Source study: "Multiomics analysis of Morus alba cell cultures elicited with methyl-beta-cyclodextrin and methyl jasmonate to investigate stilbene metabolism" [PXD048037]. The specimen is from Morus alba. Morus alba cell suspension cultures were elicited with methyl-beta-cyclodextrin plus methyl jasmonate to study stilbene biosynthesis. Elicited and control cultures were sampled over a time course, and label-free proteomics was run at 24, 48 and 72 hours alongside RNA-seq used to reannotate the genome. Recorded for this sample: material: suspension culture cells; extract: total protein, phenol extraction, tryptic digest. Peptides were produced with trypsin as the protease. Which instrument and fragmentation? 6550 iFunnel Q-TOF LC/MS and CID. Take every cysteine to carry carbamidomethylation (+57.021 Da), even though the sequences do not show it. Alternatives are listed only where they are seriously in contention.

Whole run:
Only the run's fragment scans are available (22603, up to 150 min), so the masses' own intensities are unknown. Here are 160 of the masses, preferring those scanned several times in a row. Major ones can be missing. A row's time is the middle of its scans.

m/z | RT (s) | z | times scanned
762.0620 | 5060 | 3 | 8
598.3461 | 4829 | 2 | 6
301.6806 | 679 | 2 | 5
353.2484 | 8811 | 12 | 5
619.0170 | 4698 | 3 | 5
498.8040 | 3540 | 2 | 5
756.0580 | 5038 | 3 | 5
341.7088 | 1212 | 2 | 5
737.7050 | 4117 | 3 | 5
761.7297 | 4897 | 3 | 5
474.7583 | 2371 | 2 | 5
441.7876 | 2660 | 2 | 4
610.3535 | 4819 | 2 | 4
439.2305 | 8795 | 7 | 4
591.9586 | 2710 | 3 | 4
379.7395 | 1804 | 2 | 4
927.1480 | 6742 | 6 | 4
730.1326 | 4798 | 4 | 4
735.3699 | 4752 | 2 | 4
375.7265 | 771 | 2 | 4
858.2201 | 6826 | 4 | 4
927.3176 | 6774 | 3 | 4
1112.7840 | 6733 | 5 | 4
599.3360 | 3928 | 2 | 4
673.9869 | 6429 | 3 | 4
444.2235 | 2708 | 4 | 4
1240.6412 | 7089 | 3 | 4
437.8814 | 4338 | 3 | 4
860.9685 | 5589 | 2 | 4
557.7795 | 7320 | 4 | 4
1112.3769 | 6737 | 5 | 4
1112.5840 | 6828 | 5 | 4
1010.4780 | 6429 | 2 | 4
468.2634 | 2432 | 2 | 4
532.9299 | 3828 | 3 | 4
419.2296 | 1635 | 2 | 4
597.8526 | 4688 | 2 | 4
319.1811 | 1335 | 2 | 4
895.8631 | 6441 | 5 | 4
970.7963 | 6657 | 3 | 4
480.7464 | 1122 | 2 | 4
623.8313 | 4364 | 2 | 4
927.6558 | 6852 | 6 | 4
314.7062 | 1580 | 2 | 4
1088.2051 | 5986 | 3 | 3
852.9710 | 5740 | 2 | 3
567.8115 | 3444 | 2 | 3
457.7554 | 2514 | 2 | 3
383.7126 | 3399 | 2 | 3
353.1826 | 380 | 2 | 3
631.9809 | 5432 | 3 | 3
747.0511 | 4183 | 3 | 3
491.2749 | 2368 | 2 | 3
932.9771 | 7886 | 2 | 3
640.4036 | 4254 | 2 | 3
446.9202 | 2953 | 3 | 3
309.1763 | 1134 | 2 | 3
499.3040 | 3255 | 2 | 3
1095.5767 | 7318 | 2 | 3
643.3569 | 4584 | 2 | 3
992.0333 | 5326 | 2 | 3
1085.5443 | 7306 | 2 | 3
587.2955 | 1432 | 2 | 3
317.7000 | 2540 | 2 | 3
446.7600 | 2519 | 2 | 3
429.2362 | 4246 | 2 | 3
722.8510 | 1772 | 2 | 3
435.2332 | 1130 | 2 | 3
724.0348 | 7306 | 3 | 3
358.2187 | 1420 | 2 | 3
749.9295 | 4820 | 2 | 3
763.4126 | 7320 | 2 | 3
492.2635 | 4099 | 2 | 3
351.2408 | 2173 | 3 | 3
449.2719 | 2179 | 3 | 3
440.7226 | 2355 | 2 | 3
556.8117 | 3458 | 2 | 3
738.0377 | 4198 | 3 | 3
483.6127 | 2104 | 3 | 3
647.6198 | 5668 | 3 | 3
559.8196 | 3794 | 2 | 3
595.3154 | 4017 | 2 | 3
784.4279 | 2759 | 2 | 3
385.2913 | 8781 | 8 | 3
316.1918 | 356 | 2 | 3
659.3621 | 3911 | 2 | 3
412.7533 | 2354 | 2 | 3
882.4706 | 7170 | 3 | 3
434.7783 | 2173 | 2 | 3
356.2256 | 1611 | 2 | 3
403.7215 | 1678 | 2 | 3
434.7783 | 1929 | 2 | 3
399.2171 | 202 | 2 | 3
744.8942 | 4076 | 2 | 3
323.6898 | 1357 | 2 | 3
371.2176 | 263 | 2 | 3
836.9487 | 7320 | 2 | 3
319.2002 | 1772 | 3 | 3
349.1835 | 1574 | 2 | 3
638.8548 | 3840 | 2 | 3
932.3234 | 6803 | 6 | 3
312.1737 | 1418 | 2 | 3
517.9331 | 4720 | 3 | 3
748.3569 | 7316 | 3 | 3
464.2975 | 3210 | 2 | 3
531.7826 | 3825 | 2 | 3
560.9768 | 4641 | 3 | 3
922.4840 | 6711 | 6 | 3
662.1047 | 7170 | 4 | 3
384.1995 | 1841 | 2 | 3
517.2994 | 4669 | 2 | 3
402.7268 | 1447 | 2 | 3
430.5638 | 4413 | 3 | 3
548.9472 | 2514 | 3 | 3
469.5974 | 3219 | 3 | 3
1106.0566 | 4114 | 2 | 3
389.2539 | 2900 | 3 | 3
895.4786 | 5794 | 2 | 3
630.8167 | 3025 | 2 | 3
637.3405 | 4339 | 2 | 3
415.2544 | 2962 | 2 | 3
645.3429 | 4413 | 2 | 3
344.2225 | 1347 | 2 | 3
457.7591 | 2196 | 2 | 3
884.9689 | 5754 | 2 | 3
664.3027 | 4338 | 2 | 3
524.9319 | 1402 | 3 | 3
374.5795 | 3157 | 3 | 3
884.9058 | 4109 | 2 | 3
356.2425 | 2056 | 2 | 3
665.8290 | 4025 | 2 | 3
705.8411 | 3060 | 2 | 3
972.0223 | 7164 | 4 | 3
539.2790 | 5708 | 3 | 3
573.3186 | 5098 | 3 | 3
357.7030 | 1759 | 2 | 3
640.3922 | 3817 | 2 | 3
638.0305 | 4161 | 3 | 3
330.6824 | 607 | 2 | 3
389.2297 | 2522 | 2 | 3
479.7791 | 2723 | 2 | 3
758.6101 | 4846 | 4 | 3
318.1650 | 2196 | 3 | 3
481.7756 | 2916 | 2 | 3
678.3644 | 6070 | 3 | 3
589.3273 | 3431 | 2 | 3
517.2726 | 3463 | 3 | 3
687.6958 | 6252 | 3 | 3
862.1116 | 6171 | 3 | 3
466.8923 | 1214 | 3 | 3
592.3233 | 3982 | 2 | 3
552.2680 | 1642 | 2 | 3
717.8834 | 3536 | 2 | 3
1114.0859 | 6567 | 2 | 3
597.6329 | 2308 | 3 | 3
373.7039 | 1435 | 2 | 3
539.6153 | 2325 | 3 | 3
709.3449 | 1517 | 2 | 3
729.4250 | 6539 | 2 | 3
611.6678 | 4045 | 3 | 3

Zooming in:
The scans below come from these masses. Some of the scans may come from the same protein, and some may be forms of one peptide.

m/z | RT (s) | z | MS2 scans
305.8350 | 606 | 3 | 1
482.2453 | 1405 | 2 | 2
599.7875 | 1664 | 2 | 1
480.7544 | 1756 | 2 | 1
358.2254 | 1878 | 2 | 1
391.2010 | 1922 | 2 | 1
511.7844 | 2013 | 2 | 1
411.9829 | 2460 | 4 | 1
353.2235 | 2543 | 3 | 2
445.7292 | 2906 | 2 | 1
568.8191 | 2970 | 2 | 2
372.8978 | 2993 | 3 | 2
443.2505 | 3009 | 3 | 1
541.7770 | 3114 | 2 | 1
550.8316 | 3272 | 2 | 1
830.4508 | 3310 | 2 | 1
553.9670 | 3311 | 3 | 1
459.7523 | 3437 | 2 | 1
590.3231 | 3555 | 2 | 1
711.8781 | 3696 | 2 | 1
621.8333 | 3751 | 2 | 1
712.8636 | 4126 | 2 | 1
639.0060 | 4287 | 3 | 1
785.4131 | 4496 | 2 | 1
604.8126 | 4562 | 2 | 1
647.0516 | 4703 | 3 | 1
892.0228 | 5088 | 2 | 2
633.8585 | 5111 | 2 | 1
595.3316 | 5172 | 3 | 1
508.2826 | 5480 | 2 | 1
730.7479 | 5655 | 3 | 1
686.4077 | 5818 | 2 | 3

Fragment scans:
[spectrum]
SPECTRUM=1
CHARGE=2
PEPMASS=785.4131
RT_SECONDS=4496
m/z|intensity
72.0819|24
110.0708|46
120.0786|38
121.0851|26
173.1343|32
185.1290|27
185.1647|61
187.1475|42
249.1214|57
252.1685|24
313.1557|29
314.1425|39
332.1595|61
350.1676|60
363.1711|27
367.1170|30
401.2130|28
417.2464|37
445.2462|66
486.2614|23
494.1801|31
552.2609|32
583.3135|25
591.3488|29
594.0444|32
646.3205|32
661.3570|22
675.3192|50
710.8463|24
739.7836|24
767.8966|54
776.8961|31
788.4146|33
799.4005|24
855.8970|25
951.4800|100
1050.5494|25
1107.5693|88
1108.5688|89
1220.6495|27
Possible sequences:
#1 FTTIGVYLEDNAVK, 99%
Assignments:
72.0819 imm. V
120.0786 imm. F
249.1214 b2
332.1595 b3-H2O
350.1676 b3
445.2462 b4-H2O
661.3570 y12 2+
675.3192 y6
776.8961 parent-NH3 2+
788.4146 y7
951.4800 y8
1050.5494 y9
1107.5693 y10
1108.5688 y10 13C
1220.6495 y11

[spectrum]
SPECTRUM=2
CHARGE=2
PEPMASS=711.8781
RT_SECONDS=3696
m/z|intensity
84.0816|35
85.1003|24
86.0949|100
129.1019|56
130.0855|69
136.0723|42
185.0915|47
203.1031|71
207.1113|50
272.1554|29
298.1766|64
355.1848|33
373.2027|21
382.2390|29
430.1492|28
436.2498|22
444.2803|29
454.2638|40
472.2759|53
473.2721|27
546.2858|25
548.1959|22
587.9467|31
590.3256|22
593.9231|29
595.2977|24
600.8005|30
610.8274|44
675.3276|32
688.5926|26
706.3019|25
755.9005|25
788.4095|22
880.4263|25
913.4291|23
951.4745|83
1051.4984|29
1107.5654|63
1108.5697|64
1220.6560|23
Against scan 1, the neutral mass is about 147.07 Da lighter. The peaks in common include scan 1's y6, y7, y8, y10 and y11. Moved by the same mass: that scan's b3 to 203.1031 (b2 here).
Possible sequences:
#1 TTIGVYLEDNAVK, 99%
Assignments:
84.0816 imm. K-NH3
86.0949 imm. L/I
129.1019 y1-H2O
130.0855 y1-NH3
185.0915 b2-H2O
203.1031 b2
298.1766 b3-H2O
373.2027 b4
444.2803 a5
454.2638 b5-H2O
472.2759 b5
546.2858 y5
610.8274 y11 2+
675.3276 y6
788.4095 y7
951.4745 y8
1107.5654 y10
1108.5697 y10 13C
1220.6560 y11

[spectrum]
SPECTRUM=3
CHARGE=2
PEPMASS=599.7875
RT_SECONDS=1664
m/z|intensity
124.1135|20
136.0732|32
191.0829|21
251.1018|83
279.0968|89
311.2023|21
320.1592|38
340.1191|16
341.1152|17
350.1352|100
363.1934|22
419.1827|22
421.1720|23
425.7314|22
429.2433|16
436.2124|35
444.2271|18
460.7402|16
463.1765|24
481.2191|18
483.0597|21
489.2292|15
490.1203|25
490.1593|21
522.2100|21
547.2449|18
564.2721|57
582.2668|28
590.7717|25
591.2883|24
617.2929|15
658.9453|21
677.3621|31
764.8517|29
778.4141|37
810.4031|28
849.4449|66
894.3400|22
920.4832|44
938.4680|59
Possible sequences:
#1 DYAATLQSSSR, 99%
Assignments:
136.0732 imm. Y
251.1018 a2
279.0968 b2
350.1352 b3
419.1827 y4-NH3
421.1720 b4
436.2124 y4
460.7402 y9 2+
522.2100 b5
547.2449 y5-NH3
564.2721 y5
590.7717 parent-H2O 2+
617.2929 b6-H2O
677.3621 y6
778.4141 y7
849.4449 y8
920.4832 y9

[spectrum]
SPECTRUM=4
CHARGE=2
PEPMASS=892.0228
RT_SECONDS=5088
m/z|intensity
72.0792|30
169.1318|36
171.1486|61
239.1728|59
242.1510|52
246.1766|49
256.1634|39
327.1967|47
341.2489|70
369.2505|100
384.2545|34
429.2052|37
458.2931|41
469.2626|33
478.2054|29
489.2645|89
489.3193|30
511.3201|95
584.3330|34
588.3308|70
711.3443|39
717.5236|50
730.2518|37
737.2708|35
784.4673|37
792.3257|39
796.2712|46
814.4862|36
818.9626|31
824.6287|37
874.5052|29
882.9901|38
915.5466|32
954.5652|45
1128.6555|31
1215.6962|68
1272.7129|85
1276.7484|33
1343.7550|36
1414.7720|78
Possible sequences:
#1 VVGLAAGSNVTLLVDQVK, 99%
Assignments:
72.0792 imm. V
171.1486 a2
242.1510 int. GLA
246.1766 y2
256.1634 b3
369.2505 b4
489.2645 y4
511.3201 b6
588.3308 y5
814.4862 y7
915.5466 y8
1128.6555 y10
1215.6962 y11
1272.7129 y12
1276.7484 b14-H2O
1343.7550 y13
1414.7720 y14

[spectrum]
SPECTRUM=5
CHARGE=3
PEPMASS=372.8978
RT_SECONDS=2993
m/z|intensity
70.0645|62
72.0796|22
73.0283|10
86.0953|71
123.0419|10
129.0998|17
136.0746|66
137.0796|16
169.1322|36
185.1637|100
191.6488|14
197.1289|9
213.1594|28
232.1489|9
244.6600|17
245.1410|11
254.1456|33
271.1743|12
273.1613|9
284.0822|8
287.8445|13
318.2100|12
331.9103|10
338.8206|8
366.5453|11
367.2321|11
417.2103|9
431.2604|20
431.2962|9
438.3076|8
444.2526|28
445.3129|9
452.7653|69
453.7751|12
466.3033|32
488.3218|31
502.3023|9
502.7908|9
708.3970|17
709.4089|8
Possible sequences:
#1 LVPVGYGIK(+43.01)K, 75%
#2 LVPVGYGIKK(+43.01), 15%
Assignments (first sequence):
70.0645 imm. P
72.0796 imm. V
86.0953 imm. L/I
136.0746 imm. Y
137.0796 imm. Y 13C
169.1322 int. VP-CO
185.1637 a2
197.1289 int. VP
213.1594 b2
244.6600 y4 2+
318.2100 y2
417.2103 int. PVGY
431.2962 y3
438.3076 a5
444.2526 y8-NH3 2+
452.7653 y8 2+
466.3033 b5
488.3218 y4
502.3023 y9 2+
708.3970 y6

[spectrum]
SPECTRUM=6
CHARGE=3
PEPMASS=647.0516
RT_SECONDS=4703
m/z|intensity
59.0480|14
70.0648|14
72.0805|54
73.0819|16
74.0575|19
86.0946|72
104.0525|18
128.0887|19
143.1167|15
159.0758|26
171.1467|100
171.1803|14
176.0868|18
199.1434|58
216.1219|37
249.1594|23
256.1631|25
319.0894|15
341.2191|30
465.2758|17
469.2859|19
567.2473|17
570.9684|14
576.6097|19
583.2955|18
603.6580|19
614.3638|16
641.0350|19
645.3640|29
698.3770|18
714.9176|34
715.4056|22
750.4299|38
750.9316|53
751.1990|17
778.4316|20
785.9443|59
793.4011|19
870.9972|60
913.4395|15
Possible sequences:
#1 VVGLAAGSNVTLLVDQVKR, 90%
Assignments:
72.0805 imm. V
86.0946 imm. L/I
171.1467 a2
199.1434 b2
256.1631 b3
341.2191 int. VGLA
641.0350 parent-H2O 3+
645.3640 y5
714.9176 y13 2+
750.4299 y14 2+
750.9316 y14 2+ 13C
785.9443 y15 2+
870.9972 y17 2+

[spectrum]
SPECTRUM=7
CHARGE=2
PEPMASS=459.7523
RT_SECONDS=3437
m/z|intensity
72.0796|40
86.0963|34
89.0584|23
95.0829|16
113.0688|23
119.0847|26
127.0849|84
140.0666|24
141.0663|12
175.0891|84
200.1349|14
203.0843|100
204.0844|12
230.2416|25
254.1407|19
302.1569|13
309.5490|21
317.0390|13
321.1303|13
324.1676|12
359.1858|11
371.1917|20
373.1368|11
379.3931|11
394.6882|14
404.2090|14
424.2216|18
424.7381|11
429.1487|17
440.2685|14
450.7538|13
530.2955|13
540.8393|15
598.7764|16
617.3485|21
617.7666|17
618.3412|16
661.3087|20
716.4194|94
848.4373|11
Possible sequences: no reliable match

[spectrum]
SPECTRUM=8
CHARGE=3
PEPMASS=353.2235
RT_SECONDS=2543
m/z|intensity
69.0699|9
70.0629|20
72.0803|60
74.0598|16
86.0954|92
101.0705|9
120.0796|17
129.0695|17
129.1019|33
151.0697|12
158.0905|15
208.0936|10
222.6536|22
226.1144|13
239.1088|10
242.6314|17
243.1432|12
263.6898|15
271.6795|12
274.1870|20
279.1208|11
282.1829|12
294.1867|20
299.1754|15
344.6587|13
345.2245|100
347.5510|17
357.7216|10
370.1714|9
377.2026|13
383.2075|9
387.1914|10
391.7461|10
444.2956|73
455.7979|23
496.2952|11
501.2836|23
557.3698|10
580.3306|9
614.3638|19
Possible sequences:
#1 FKPQIVAVR, 99%
Assignments:
70.0629 imm. P
72.0803 imm. V
86.0954 imm. L/I
101.0705 imm. Q
120.0796 imm. F
158.0905 y1-NH3
222.6536 y4 2+
242.6314 b4-NH3 2+
274.1870 y2
299.1754 b5-NH3 2+
345.2245 y3
347.5510 parent-NH3 3+
391.7461 y7 2+
444.2956 y4
455.7979 y8 2+
501.2836 b4
557.3698 y5
614.3638 b5

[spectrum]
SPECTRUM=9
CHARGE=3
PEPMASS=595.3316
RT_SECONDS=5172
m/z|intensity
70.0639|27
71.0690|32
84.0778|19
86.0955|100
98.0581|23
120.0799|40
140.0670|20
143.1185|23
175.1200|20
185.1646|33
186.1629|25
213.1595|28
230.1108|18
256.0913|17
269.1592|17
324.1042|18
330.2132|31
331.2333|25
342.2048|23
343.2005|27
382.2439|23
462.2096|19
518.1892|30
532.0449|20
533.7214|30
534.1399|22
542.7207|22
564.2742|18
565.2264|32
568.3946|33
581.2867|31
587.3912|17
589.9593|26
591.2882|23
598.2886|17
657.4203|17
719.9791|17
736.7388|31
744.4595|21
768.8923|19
Possible sequences: none found

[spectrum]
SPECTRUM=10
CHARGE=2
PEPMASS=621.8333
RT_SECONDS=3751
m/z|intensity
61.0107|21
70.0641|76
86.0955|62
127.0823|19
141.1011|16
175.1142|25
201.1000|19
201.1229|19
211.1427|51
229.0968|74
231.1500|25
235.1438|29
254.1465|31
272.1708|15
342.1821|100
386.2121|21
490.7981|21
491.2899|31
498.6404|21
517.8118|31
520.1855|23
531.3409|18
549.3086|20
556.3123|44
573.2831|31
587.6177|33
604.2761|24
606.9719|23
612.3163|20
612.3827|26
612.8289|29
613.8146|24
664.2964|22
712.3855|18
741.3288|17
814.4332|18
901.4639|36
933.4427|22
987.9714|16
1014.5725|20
Possible sequences:
#1 MPISSDLLNPR, 99%
Assignments:
70.0641 imm. P
86.0955 imm. L/I
201.1229 int. IS
211.1427 int. PI
229.0968 b2
272.1708 y2
342.1821 b3
386.2121 y3
556.3123 y10 2+
612.3827 y5
612.8289 parent-H2O 2+
814.4332 y7
901.4639 y8
1014.5725 y9

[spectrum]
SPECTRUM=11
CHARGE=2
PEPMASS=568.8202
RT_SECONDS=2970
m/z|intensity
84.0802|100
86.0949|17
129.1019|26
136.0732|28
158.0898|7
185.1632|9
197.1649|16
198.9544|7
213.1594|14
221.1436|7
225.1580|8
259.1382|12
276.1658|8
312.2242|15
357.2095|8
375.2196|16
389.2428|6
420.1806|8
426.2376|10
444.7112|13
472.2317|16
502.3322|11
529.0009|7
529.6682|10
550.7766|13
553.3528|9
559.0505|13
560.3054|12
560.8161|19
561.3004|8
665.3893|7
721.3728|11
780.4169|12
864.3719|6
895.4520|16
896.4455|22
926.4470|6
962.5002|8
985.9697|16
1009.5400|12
Possible sequences:
#1 KLDDYLLTR, 99%
Assignments:
84.0802 imm. K-NH3
86.0949 imm. L/I
136.0732 imm. Y
158.0898 y1-NH3
225.1580 b2-NH3
259.1382 y2-NH3
276.1658 y2
357.2095 b3
389.2428 y3
472.2317 b4
502.3322 y4
560.3054 parent-NH3 2+
665.3893 y5
780.4169 y6
895.4520 y7
962.5002 b8

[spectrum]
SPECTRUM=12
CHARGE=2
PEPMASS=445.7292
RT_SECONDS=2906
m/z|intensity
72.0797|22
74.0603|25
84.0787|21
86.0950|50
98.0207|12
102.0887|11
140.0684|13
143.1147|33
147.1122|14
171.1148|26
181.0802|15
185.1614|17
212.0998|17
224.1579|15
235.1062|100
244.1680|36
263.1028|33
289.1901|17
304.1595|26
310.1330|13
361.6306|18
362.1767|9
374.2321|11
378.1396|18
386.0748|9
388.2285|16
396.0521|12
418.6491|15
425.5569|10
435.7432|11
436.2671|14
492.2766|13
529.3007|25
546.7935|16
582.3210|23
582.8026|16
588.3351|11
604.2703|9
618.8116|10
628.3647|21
Possible sequences:
#1 DFVDGIPK, 90%
Assignments:
72.0797 imm. V
86.0950 imm. L/I
147.1122 y1
171.1148 int. GI
235.1062 a2
244.1680 y2
263.1028 b2
362.1767 b3
388.2285 y7 2+
529.3007 y5
628.3647 y6

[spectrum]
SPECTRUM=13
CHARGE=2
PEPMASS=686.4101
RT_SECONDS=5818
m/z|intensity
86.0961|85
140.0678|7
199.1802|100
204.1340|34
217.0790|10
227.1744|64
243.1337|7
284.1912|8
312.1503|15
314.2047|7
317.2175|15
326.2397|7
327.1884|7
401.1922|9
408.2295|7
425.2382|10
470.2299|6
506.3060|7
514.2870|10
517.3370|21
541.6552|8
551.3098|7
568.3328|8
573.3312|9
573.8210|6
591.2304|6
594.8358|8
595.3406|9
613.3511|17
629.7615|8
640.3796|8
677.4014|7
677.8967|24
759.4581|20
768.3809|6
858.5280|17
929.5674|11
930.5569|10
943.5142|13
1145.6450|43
Possible sequences:
#1 LLSEAVLESIIGK, 99%
Assignments:
86.0961 imm. L/I
199.1802 a2
204.1340 y2
227.1744 b2
243.1337 int. LE
314.2047 b3
317.2175 y3
425.2382 b4-H2O
514.2870 b5
517.3370 y5
573.3312 y11 2+
595.3406 b6-H2O
613.3511 b6
677.4014 parent-H2O 2+
677.8967 parent-NH3 2+
759.4581 y7
858.5280 y8
929.5674 y9
1145.6450 y11

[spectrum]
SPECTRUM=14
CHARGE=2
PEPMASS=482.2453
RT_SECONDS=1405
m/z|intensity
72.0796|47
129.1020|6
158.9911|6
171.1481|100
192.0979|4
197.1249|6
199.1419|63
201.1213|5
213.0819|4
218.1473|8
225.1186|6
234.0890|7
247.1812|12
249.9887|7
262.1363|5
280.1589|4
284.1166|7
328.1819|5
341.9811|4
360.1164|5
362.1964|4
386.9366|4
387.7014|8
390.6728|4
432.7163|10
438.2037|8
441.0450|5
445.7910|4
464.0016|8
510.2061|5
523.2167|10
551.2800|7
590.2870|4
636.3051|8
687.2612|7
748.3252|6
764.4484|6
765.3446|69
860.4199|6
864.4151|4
Possible sequences:
#1 VVELTCDK, 98%
Assignments:
72.0796 imm. V
129.1020 y1-H2O
171.1481 a2
199.1419 b2
262.1363 y2
328.1819 b3
432.7163 y7 2+
523.2167 y4
636.3051 y5
748.3252 y6-NH3
765.3446 y6
864.4151 y7

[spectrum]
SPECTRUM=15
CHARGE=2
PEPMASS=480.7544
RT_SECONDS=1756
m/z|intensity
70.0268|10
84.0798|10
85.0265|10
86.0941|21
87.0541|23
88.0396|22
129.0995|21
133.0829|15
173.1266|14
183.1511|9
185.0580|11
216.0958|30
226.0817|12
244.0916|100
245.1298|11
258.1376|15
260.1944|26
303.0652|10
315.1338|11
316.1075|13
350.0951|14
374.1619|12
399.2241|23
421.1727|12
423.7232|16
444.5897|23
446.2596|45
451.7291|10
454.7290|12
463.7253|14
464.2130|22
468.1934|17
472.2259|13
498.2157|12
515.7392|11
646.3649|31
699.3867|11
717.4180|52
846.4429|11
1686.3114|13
Possible sequences:
#1 NEASIGELK, 99%
Assignments:
84.0798 imm. K-NH3
86.0941 imm. L/I
87.0541 a1
216.0958 a2
226.0817 b2-H2O
244.0916 b2
260.1944 y2
315.1338 b3
446.2596 y4
498.2157 b5-NH3
646.3649 y6
717.4180 y7
846.4429 y8

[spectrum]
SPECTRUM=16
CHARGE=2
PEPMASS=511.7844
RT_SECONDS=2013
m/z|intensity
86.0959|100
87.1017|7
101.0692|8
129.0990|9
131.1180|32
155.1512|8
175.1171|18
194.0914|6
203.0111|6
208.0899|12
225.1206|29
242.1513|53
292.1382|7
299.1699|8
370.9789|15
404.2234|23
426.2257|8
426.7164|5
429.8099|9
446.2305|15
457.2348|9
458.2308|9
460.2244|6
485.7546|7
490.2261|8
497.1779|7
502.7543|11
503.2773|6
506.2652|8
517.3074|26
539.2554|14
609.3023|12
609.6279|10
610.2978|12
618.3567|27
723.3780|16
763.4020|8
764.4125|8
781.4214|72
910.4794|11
Possible sequences:
#1 IQYTIQTR, 99%
Assignments:
86.0959 imm. L/I
175.1171 y1
225.1206 b2-NH3
242.1513 b2
404.2234 y3
446.2305 y7-H2O 2+
503.2773 parent-NH3 2+
506.2652 b4
517.3074 y4
618.3567 y5
763.4020 y6-H2O
781.4214 y6

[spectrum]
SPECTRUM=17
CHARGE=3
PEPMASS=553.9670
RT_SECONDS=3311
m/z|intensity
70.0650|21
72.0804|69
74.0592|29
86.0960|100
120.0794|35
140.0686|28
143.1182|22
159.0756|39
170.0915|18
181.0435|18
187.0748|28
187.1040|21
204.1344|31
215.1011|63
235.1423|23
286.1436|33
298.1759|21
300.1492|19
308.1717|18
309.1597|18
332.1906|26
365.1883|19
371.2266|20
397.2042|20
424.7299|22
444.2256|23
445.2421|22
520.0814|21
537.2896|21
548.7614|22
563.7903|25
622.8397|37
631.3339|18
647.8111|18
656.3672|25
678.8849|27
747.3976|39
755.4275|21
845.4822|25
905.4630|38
Possible sequences:
#1 VDALVSGIGTGGTVTGAGK, 99%
Assignments:
72.0804 imm. V
74.0592 y1 2+
86.0960 imm. L/I
159.0756 int. GT
204.1344 y2
215.1011 b2
286.1436 b3
308.1717 y7-H2O 2+
332.1906 y4
371.2266 int. ALVS
424.7299 y10 2+
444.2256 y11-H2O 2+
622.8397 y15-NH3 2+
631.3339 y15 2+
678.8849 y16-H2O 2+
747.3976 y9
755.4275 b8
905.4630 y11

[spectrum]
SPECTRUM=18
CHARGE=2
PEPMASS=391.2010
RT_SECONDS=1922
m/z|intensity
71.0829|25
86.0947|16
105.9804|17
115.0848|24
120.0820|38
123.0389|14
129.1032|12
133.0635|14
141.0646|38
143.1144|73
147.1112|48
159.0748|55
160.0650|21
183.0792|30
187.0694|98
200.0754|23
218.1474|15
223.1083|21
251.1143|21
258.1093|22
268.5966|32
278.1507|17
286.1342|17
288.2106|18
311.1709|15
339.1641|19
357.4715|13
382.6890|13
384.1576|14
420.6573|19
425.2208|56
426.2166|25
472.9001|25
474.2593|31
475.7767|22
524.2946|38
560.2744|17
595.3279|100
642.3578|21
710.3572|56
Possible sequences:
#1 ADAVFMK, 99%
Assignments:
120.0820 imm. F
129.1032 y1-H2O
147.1112 y1
159.0748 a2
187.0694 b2
258.1093 b3
278.1507 y2
339.1641 b4-H2O
382.6890 parent-NH3 2+
425.2208 y3
524.2946 y4
595.3279 y5
710.3572 y6

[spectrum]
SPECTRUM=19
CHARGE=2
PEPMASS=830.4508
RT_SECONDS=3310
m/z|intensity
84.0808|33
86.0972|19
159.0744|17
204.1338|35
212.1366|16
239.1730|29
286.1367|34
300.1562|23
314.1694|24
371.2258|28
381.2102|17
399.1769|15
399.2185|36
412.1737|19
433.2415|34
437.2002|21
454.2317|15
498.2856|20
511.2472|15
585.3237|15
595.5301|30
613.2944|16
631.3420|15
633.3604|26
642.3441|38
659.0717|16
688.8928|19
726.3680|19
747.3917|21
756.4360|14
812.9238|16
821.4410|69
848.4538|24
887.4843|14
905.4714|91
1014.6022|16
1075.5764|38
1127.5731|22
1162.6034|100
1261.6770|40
Same neutral mass as scan 17, in a different charge state and at about the same time. Shared peaks include scan 17's b3, y2, y9, y11 and y15 2+.
Possible sequences:
#1 VDALVSGIGTGGTVTGAGK, 99%
Assignments:
84.0808 imm. K-NH3
86.0972 imm. L/I
159.0744 int. GT
204.1338 y2
286.1367 b3
300.1562 int. DAL
371.2258 a4
381.2102 b4-H2O
399.2185 b4
433.2415 y5
498.2856 b5
585.3237 b6
631.3420 y15 2+
633.3604 y7
642.3441 b7
747.3917 y9
821.4410 parent-H2O 2+
848.4538 y10
905.4714 y11
1075.5764 y13
1162.6034 y14
1261.6770 y15

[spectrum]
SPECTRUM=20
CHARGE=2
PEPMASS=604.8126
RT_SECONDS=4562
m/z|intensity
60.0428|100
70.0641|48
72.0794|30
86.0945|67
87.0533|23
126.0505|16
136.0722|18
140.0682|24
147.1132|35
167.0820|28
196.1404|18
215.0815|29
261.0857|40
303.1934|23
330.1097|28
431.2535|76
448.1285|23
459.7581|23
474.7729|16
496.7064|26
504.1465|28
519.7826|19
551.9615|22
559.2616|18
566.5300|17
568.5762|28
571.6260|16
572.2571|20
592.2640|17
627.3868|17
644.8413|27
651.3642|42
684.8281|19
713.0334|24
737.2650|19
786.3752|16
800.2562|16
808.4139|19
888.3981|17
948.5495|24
Possible sequences:
#1 EMSPLYELVK, 90%
Assignments:
60.0428 imm. S
70.0641 imm. P
72.0794 imm. V
86.0945 imm. L/I
136.0722 imm. Y
147.1132 y1
261.0857 b2
330.1097 b3-H2O
431.2535 y7 2+
474.7729 y8 2+
651.3642 y5
948.5495 y8

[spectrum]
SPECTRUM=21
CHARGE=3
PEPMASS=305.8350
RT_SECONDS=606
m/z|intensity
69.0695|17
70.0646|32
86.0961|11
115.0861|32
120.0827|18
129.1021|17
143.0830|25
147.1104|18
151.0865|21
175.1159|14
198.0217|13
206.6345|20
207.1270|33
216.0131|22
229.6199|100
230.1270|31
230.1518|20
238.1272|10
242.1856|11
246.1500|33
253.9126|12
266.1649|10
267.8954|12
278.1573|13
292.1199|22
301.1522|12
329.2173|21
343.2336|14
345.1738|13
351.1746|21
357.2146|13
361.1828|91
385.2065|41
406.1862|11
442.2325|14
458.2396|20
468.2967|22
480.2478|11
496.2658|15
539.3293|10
Possible sequences:
#1 TKDIPDAR, 90%
Assignments:
70.0646 imm. P
86.0961 imm. L/I
175.1159 y1
229.6199 y4 2+
230.1518 b2
246.1500 y2
278.1573 b5 2+
345.1738 b3
361.1828 y3
458.2396 y4

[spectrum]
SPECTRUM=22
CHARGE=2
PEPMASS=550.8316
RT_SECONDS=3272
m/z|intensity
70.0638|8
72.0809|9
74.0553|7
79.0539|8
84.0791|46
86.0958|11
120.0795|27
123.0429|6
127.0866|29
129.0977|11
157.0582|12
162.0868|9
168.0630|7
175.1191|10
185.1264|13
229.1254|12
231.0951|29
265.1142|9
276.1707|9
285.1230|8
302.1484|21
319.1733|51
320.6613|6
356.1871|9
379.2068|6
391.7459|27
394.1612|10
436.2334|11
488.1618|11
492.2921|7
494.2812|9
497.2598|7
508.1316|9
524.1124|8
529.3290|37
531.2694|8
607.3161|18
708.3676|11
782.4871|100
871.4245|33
Possible sequences: unidentified

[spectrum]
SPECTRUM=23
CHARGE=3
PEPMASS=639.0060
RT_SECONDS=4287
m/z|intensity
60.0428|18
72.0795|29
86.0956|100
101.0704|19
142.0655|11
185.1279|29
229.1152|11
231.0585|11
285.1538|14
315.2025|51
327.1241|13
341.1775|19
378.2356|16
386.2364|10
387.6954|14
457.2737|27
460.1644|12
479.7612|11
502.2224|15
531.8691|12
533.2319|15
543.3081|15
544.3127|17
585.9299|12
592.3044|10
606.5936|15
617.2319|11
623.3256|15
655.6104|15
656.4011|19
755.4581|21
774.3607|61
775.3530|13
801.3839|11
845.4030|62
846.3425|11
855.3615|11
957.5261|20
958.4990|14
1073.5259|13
Possible sequences: not identified

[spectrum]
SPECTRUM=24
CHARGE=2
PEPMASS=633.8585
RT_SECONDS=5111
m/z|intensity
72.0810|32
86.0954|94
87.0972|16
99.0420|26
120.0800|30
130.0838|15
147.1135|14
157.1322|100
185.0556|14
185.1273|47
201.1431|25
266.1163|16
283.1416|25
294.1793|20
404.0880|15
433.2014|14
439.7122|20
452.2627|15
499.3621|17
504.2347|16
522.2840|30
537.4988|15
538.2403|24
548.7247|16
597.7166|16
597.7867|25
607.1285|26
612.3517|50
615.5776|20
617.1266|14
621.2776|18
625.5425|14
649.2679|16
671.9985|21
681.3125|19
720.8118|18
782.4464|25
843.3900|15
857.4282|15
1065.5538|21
Possible sequences:
#1 AIEK(+43.01)FIEVFK, 90%
Assignments:
72.0810 imm. V
86.0954 imm. L/I
87.0972 imm. L/I 13C
120.0800 imm. F
130.0838 y1-NH3
147.1135 y1
157.1322 a2
185.1273 b2
294.1793 y2
522.2840 y4
782.4464 y6
857.4282 b7-NH3
1065.5538 y8-NH3

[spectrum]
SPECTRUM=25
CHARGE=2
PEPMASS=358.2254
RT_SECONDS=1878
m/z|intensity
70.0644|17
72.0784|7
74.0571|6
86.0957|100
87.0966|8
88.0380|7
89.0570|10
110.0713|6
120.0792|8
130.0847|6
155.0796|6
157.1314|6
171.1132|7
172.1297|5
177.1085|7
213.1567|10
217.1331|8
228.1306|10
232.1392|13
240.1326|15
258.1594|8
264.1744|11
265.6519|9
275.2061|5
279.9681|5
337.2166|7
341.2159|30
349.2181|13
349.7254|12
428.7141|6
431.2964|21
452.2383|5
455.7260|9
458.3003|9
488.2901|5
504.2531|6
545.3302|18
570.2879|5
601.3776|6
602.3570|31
Possible sequences:
#1 IGSIIGR, 95%
Assignments:
86.0957 imm. L/I
171.1132 b2
232.1392 y2
240.1326 b3-H2O
349.2181 parent-H2O 2+
458.3003 y4
545.3302 y5
602.3570 y6

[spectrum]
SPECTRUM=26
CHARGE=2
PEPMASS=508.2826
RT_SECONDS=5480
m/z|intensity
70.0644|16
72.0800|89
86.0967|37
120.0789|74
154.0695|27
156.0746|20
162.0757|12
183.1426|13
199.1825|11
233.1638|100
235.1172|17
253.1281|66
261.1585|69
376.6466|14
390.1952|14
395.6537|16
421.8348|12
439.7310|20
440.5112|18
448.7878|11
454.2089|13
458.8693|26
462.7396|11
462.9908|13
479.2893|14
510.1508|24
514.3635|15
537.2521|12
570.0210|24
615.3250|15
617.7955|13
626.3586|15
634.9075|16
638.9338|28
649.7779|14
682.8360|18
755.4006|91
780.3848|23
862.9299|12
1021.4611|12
Possible sequences:
#1 FLEFILPH, 99%
Assignments:
70.0644 imm. P
86.0967 imm. L/I
120.0789 imm. F
156.0746 y1
233.1638 a2
235.1172 y2-H2O
253.1281 y2
261.1585 b2
390.1952 b3
479.2893 y4
626.3586 y5
755.4006 y6

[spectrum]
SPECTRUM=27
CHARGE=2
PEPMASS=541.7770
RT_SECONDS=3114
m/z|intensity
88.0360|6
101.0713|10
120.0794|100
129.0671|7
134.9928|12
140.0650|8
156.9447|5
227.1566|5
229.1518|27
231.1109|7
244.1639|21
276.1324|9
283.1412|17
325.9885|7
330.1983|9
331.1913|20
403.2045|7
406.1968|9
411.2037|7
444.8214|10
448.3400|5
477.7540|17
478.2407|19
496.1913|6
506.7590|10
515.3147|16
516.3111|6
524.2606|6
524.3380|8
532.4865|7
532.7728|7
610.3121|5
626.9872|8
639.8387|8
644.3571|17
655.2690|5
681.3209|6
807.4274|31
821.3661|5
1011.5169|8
Possible sequences:
#1 AGFYELASPK, 99%
Assignments:
101.0713 a2
120.0794 imm. F
129.0671 b2
244.1639 y2
276.1324 b3
331.1913 y3
406.1968 int. YEL
477.7540 y8 2+
515.3147 y5
532.7728 parent-H2O 2+
644.3571 y6
681.3209 b6
807.4274 y7
821.3661 b8-H2O
1011.5169 y9

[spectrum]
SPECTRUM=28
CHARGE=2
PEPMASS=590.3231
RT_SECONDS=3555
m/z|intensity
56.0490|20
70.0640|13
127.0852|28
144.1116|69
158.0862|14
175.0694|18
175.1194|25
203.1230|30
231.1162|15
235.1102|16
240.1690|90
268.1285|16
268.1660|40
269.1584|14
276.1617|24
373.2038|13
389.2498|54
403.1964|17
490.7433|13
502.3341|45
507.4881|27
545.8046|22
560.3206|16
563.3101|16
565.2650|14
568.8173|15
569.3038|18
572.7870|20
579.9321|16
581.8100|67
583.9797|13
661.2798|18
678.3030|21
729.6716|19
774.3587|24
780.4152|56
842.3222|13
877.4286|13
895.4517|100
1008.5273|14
Against scan 11, this peptide measures about 43.01 Da heavier. Recurring here: scan 11's y2, y3, y4, y6 and y7.
Possible sequences:
#1 K(+43.01)LDDYLLTR, 90%
Assignments:
144.1116 a1
175.1194 y1
268.1660 b2-NH3
276.1617 y2
389.2498 y3
502.3341 y4
581.8100 parent-NH3 2+
661.2798 b5-NH3
678.3030 b5
774.3587 b6-NH3
780.4152 y6
877.4286 y7-H2O
895.4517 y7
1008.5273 y8

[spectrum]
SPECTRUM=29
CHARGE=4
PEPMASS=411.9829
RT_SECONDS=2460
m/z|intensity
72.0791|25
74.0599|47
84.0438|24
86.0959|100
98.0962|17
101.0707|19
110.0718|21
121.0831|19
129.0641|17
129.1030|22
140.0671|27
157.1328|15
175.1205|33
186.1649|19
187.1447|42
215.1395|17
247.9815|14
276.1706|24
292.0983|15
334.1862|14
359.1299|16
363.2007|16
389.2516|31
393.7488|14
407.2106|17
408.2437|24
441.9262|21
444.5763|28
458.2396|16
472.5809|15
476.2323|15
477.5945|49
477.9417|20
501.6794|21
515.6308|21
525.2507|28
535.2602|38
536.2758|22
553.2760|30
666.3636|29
Possible sequences:
#1 TLVLLHHQGEQITR, 90%
Assignments:
72.0791 imm. V
74.0599 a1
84.0438 imm. E-H2O
86.0959 imm. L/I
101.0707 imm. Q
110.0718 imm. H
175.1205 y1
187.1447 a2
215.1395 b2
276.1706 y2
389.2516 y3
407.2106 y7-H2O 2+
444.5763 y11 3+
476.2323 y8-NH3 2+
477.5945 y12 3+
553.2760 y9 2+
666.3636 y11 2+

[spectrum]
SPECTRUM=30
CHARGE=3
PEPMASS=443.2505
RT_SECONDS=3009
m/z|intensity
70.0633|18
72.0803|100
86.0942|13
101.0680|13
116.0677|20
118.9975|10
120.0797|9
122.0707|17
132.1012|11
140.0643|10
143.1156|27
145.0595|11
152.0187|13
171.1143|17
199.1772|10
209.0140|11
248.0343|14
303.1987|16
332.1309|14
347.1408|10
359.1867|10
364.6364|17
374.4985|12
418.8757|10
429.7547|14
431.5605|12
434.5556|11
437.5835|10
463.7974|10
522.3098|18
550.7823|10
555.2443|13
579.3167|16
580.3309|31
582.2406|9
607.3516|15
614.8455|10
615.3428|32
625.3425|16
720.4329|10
Possible sequences:
#1 VANSVHLIGYVR, 90%
Assignments:
72.0803 imm. V
86.0942 imm. L/I
143.1156 a2
171.1143 b2
437.5835 parent-NH3 3+
522.3098 y9 2+
579.3167 y10 2+
607.3516 y5
614.8455 y11 2+
720.4329 y6

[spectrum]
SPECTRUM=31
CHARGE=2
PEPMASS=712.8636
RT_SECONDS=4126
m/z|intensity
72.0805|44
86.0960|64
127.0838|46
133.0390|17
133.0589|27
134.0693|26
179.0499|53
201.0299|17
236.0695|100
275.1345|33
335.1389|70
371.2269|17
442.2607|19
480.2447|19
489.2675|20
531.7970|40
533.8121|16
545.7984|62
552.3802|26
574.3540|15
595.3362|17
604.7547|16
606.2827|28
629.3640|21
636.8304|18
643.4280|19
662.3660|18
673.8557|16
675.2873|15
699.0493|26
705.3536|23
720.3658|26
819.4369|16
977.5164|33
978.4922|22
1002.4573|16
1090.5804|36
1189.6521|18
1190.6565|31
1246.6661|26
Possible sequences:
#1 HPDAVTVVTGIVGC, 80%
Assignments:
72.0805 imm. V
86.0960 imm. L/I
179.0499 y1
236.0695 y2
335.1389 y3
371.2269 int. AVTV
480.2447 b10-H2O 2+
545.7984 b11 2+
595.3362 b12 2+
606.2827 y6
705.3536 y7
720.3658 b7
819.4369 b8
977.5164 b10
1090.5804 b11
1189.6521 b12
1246.6661 b13

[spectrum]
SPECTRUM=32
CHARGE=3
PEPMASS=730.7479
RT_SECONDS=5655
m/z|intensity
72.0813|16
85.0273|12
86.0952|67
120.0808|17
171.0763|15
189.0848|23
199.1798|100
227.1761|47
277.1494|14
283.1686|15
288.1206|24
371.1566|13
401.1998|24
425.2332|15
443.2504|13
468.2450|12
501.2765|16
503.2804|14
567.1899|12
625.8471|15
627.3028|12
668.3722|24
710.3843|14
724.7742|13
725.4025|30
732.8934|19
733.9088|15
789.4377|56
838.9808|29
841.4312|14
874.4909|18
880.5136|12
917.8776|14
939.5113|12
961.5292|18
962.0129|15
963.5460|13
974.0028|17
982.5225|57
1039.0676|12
Possible sequences: no peptide assigned

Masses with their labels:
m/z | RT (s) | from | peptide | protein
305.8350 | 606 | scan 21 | TKDIPDAR | ATP synthase 24 kDa subunit (W9QC63)
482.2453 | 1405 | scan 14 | VVELTCDK | DXR
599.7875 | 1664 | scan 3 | DYAATLQSSSR | DXR
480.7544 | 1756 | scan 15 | NEASIGELK | DXR
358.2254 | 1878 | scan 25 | IGSIIGR | KH domain-containing protein (W9QPS3)
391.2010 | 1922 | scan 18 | ADAVFMK | Caffeic acid 3-O-methyltransferase (W9R5L1)
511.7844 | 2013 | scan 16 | IQYTIQTR | ATP synthase 24 kDa subunit (W9QC63)
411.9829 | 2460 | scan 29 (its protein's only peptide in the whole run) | TLVLLHHQGEQITR | SNAP25-like protein (W9RUV3) (rests on one peptide)
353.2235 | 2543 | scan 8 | FKPQIVAVR | DXR
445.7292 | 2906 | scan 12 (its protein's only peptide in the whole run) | DFVDGIPK | NADP-dependent alkenal double bond reductase P1 (W9S3X7) (rests on one peptide)
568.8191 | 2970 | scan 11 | KLDDYLLTR | Elongation factor 1-delta (W9RY62)
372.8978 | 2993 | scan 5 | LVPVGYGIK(+43.01)K (site uncertain) | Elongation factor 1-delta (W9RY62)
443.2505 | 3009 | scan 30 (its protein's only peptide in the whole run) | VANSVHLIGYVR | Uncharacterized protein (W9SM69) (rests on one peptide)
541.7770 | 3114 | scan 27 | AGFYELASPK | NADP-dependent alkenal double bond reductase P2 (W9S476)
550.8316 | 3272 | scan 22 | unassigned | -
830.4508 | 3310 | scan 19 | VDALVSGIGTGGTVTGAGK | Cysteine synthase (W9QVD8)
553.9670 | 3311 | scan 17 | VDALVSGIGTGGTVTGAGK | Cysteine synthase (W9QVD8)
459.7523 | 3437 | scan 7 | unassigned | -
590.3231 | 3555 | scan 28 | K(+43.01)LDDYLLTR | Elongation factor 1-delta (W9RY62)
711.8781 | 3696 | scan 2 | TTIGVYLEDNAVK | CHI
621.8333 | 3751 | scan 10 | MPISSDLLNPR | Putative rhamnose biosynthetic enzyme 1 (W9S961)
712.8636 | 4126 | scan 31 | HPDAVTVVTGIVGC (uncertain) | DXR, if the peptide is right
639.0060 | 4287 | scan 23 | unassigned | -
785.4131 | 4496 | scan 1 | FTTIGVYLEDNAVK | CHI
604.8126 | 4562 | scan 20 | EMSPLYELVK | cysteine desulfurase (W9RYP8)
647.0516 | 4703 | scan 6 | VVGLAAGSNVTLLVDQVKR | DXR
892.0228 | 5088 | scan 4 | VVGLAAGSNVTLLVDQVK | DXR
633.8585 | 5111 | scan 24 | AIEK(+43.01)FIEVFK | CHI
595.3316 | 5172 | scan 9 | unassigned | -
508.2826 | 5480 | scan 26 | FLEFILPH | NADP-dependent alkenal double bond reductase P2 (W9S476)
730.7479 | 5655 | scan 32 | unassigned | -
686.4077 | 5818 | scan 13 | LLSEAVLESIIGK | CHI

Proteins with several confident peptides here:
- Scans 1, 2, 13 and 24: 4 peptides of Chalcone-flavonone isomerase family protein (CHI, I4CHN2, Morus alba). These scans cover residues 48-61, 132-141 and 183-195 of its 219 residues.
- Scans 3, 4, 6, 8, 14 and 15: 6 peptides of 1-deoxy-D-xylulose-5-phosphate reductoisomerase (DXR, A0A1D8KVV4, Morus alba). These scans cover residues 103-139, 425-432 and 455-465 of its 471 residues. Scan 31 may belong here too.
- Scans 5, 11 and 28: 2 peptides of Elongation factor 1-delta (L484_005497, W9RY62, Morus notabilis). These scans cover residues 16-24 and 176-185 of its 241 residues.
- Scans 16 and 21: 2 peptides of ATP synthase 24 kDa subunit (L484_005188, W9QC63, Morus notabilis). These scans cover residues 206-221 of its 343 residues.
- Scans 26 and 27: 2 peptides of NADP-dependent alkenal double bond reductase P2 (L484_020362, W9S476, Morus notabilis). These scans cover residues 144-153 and 295-302 of its 344 residues.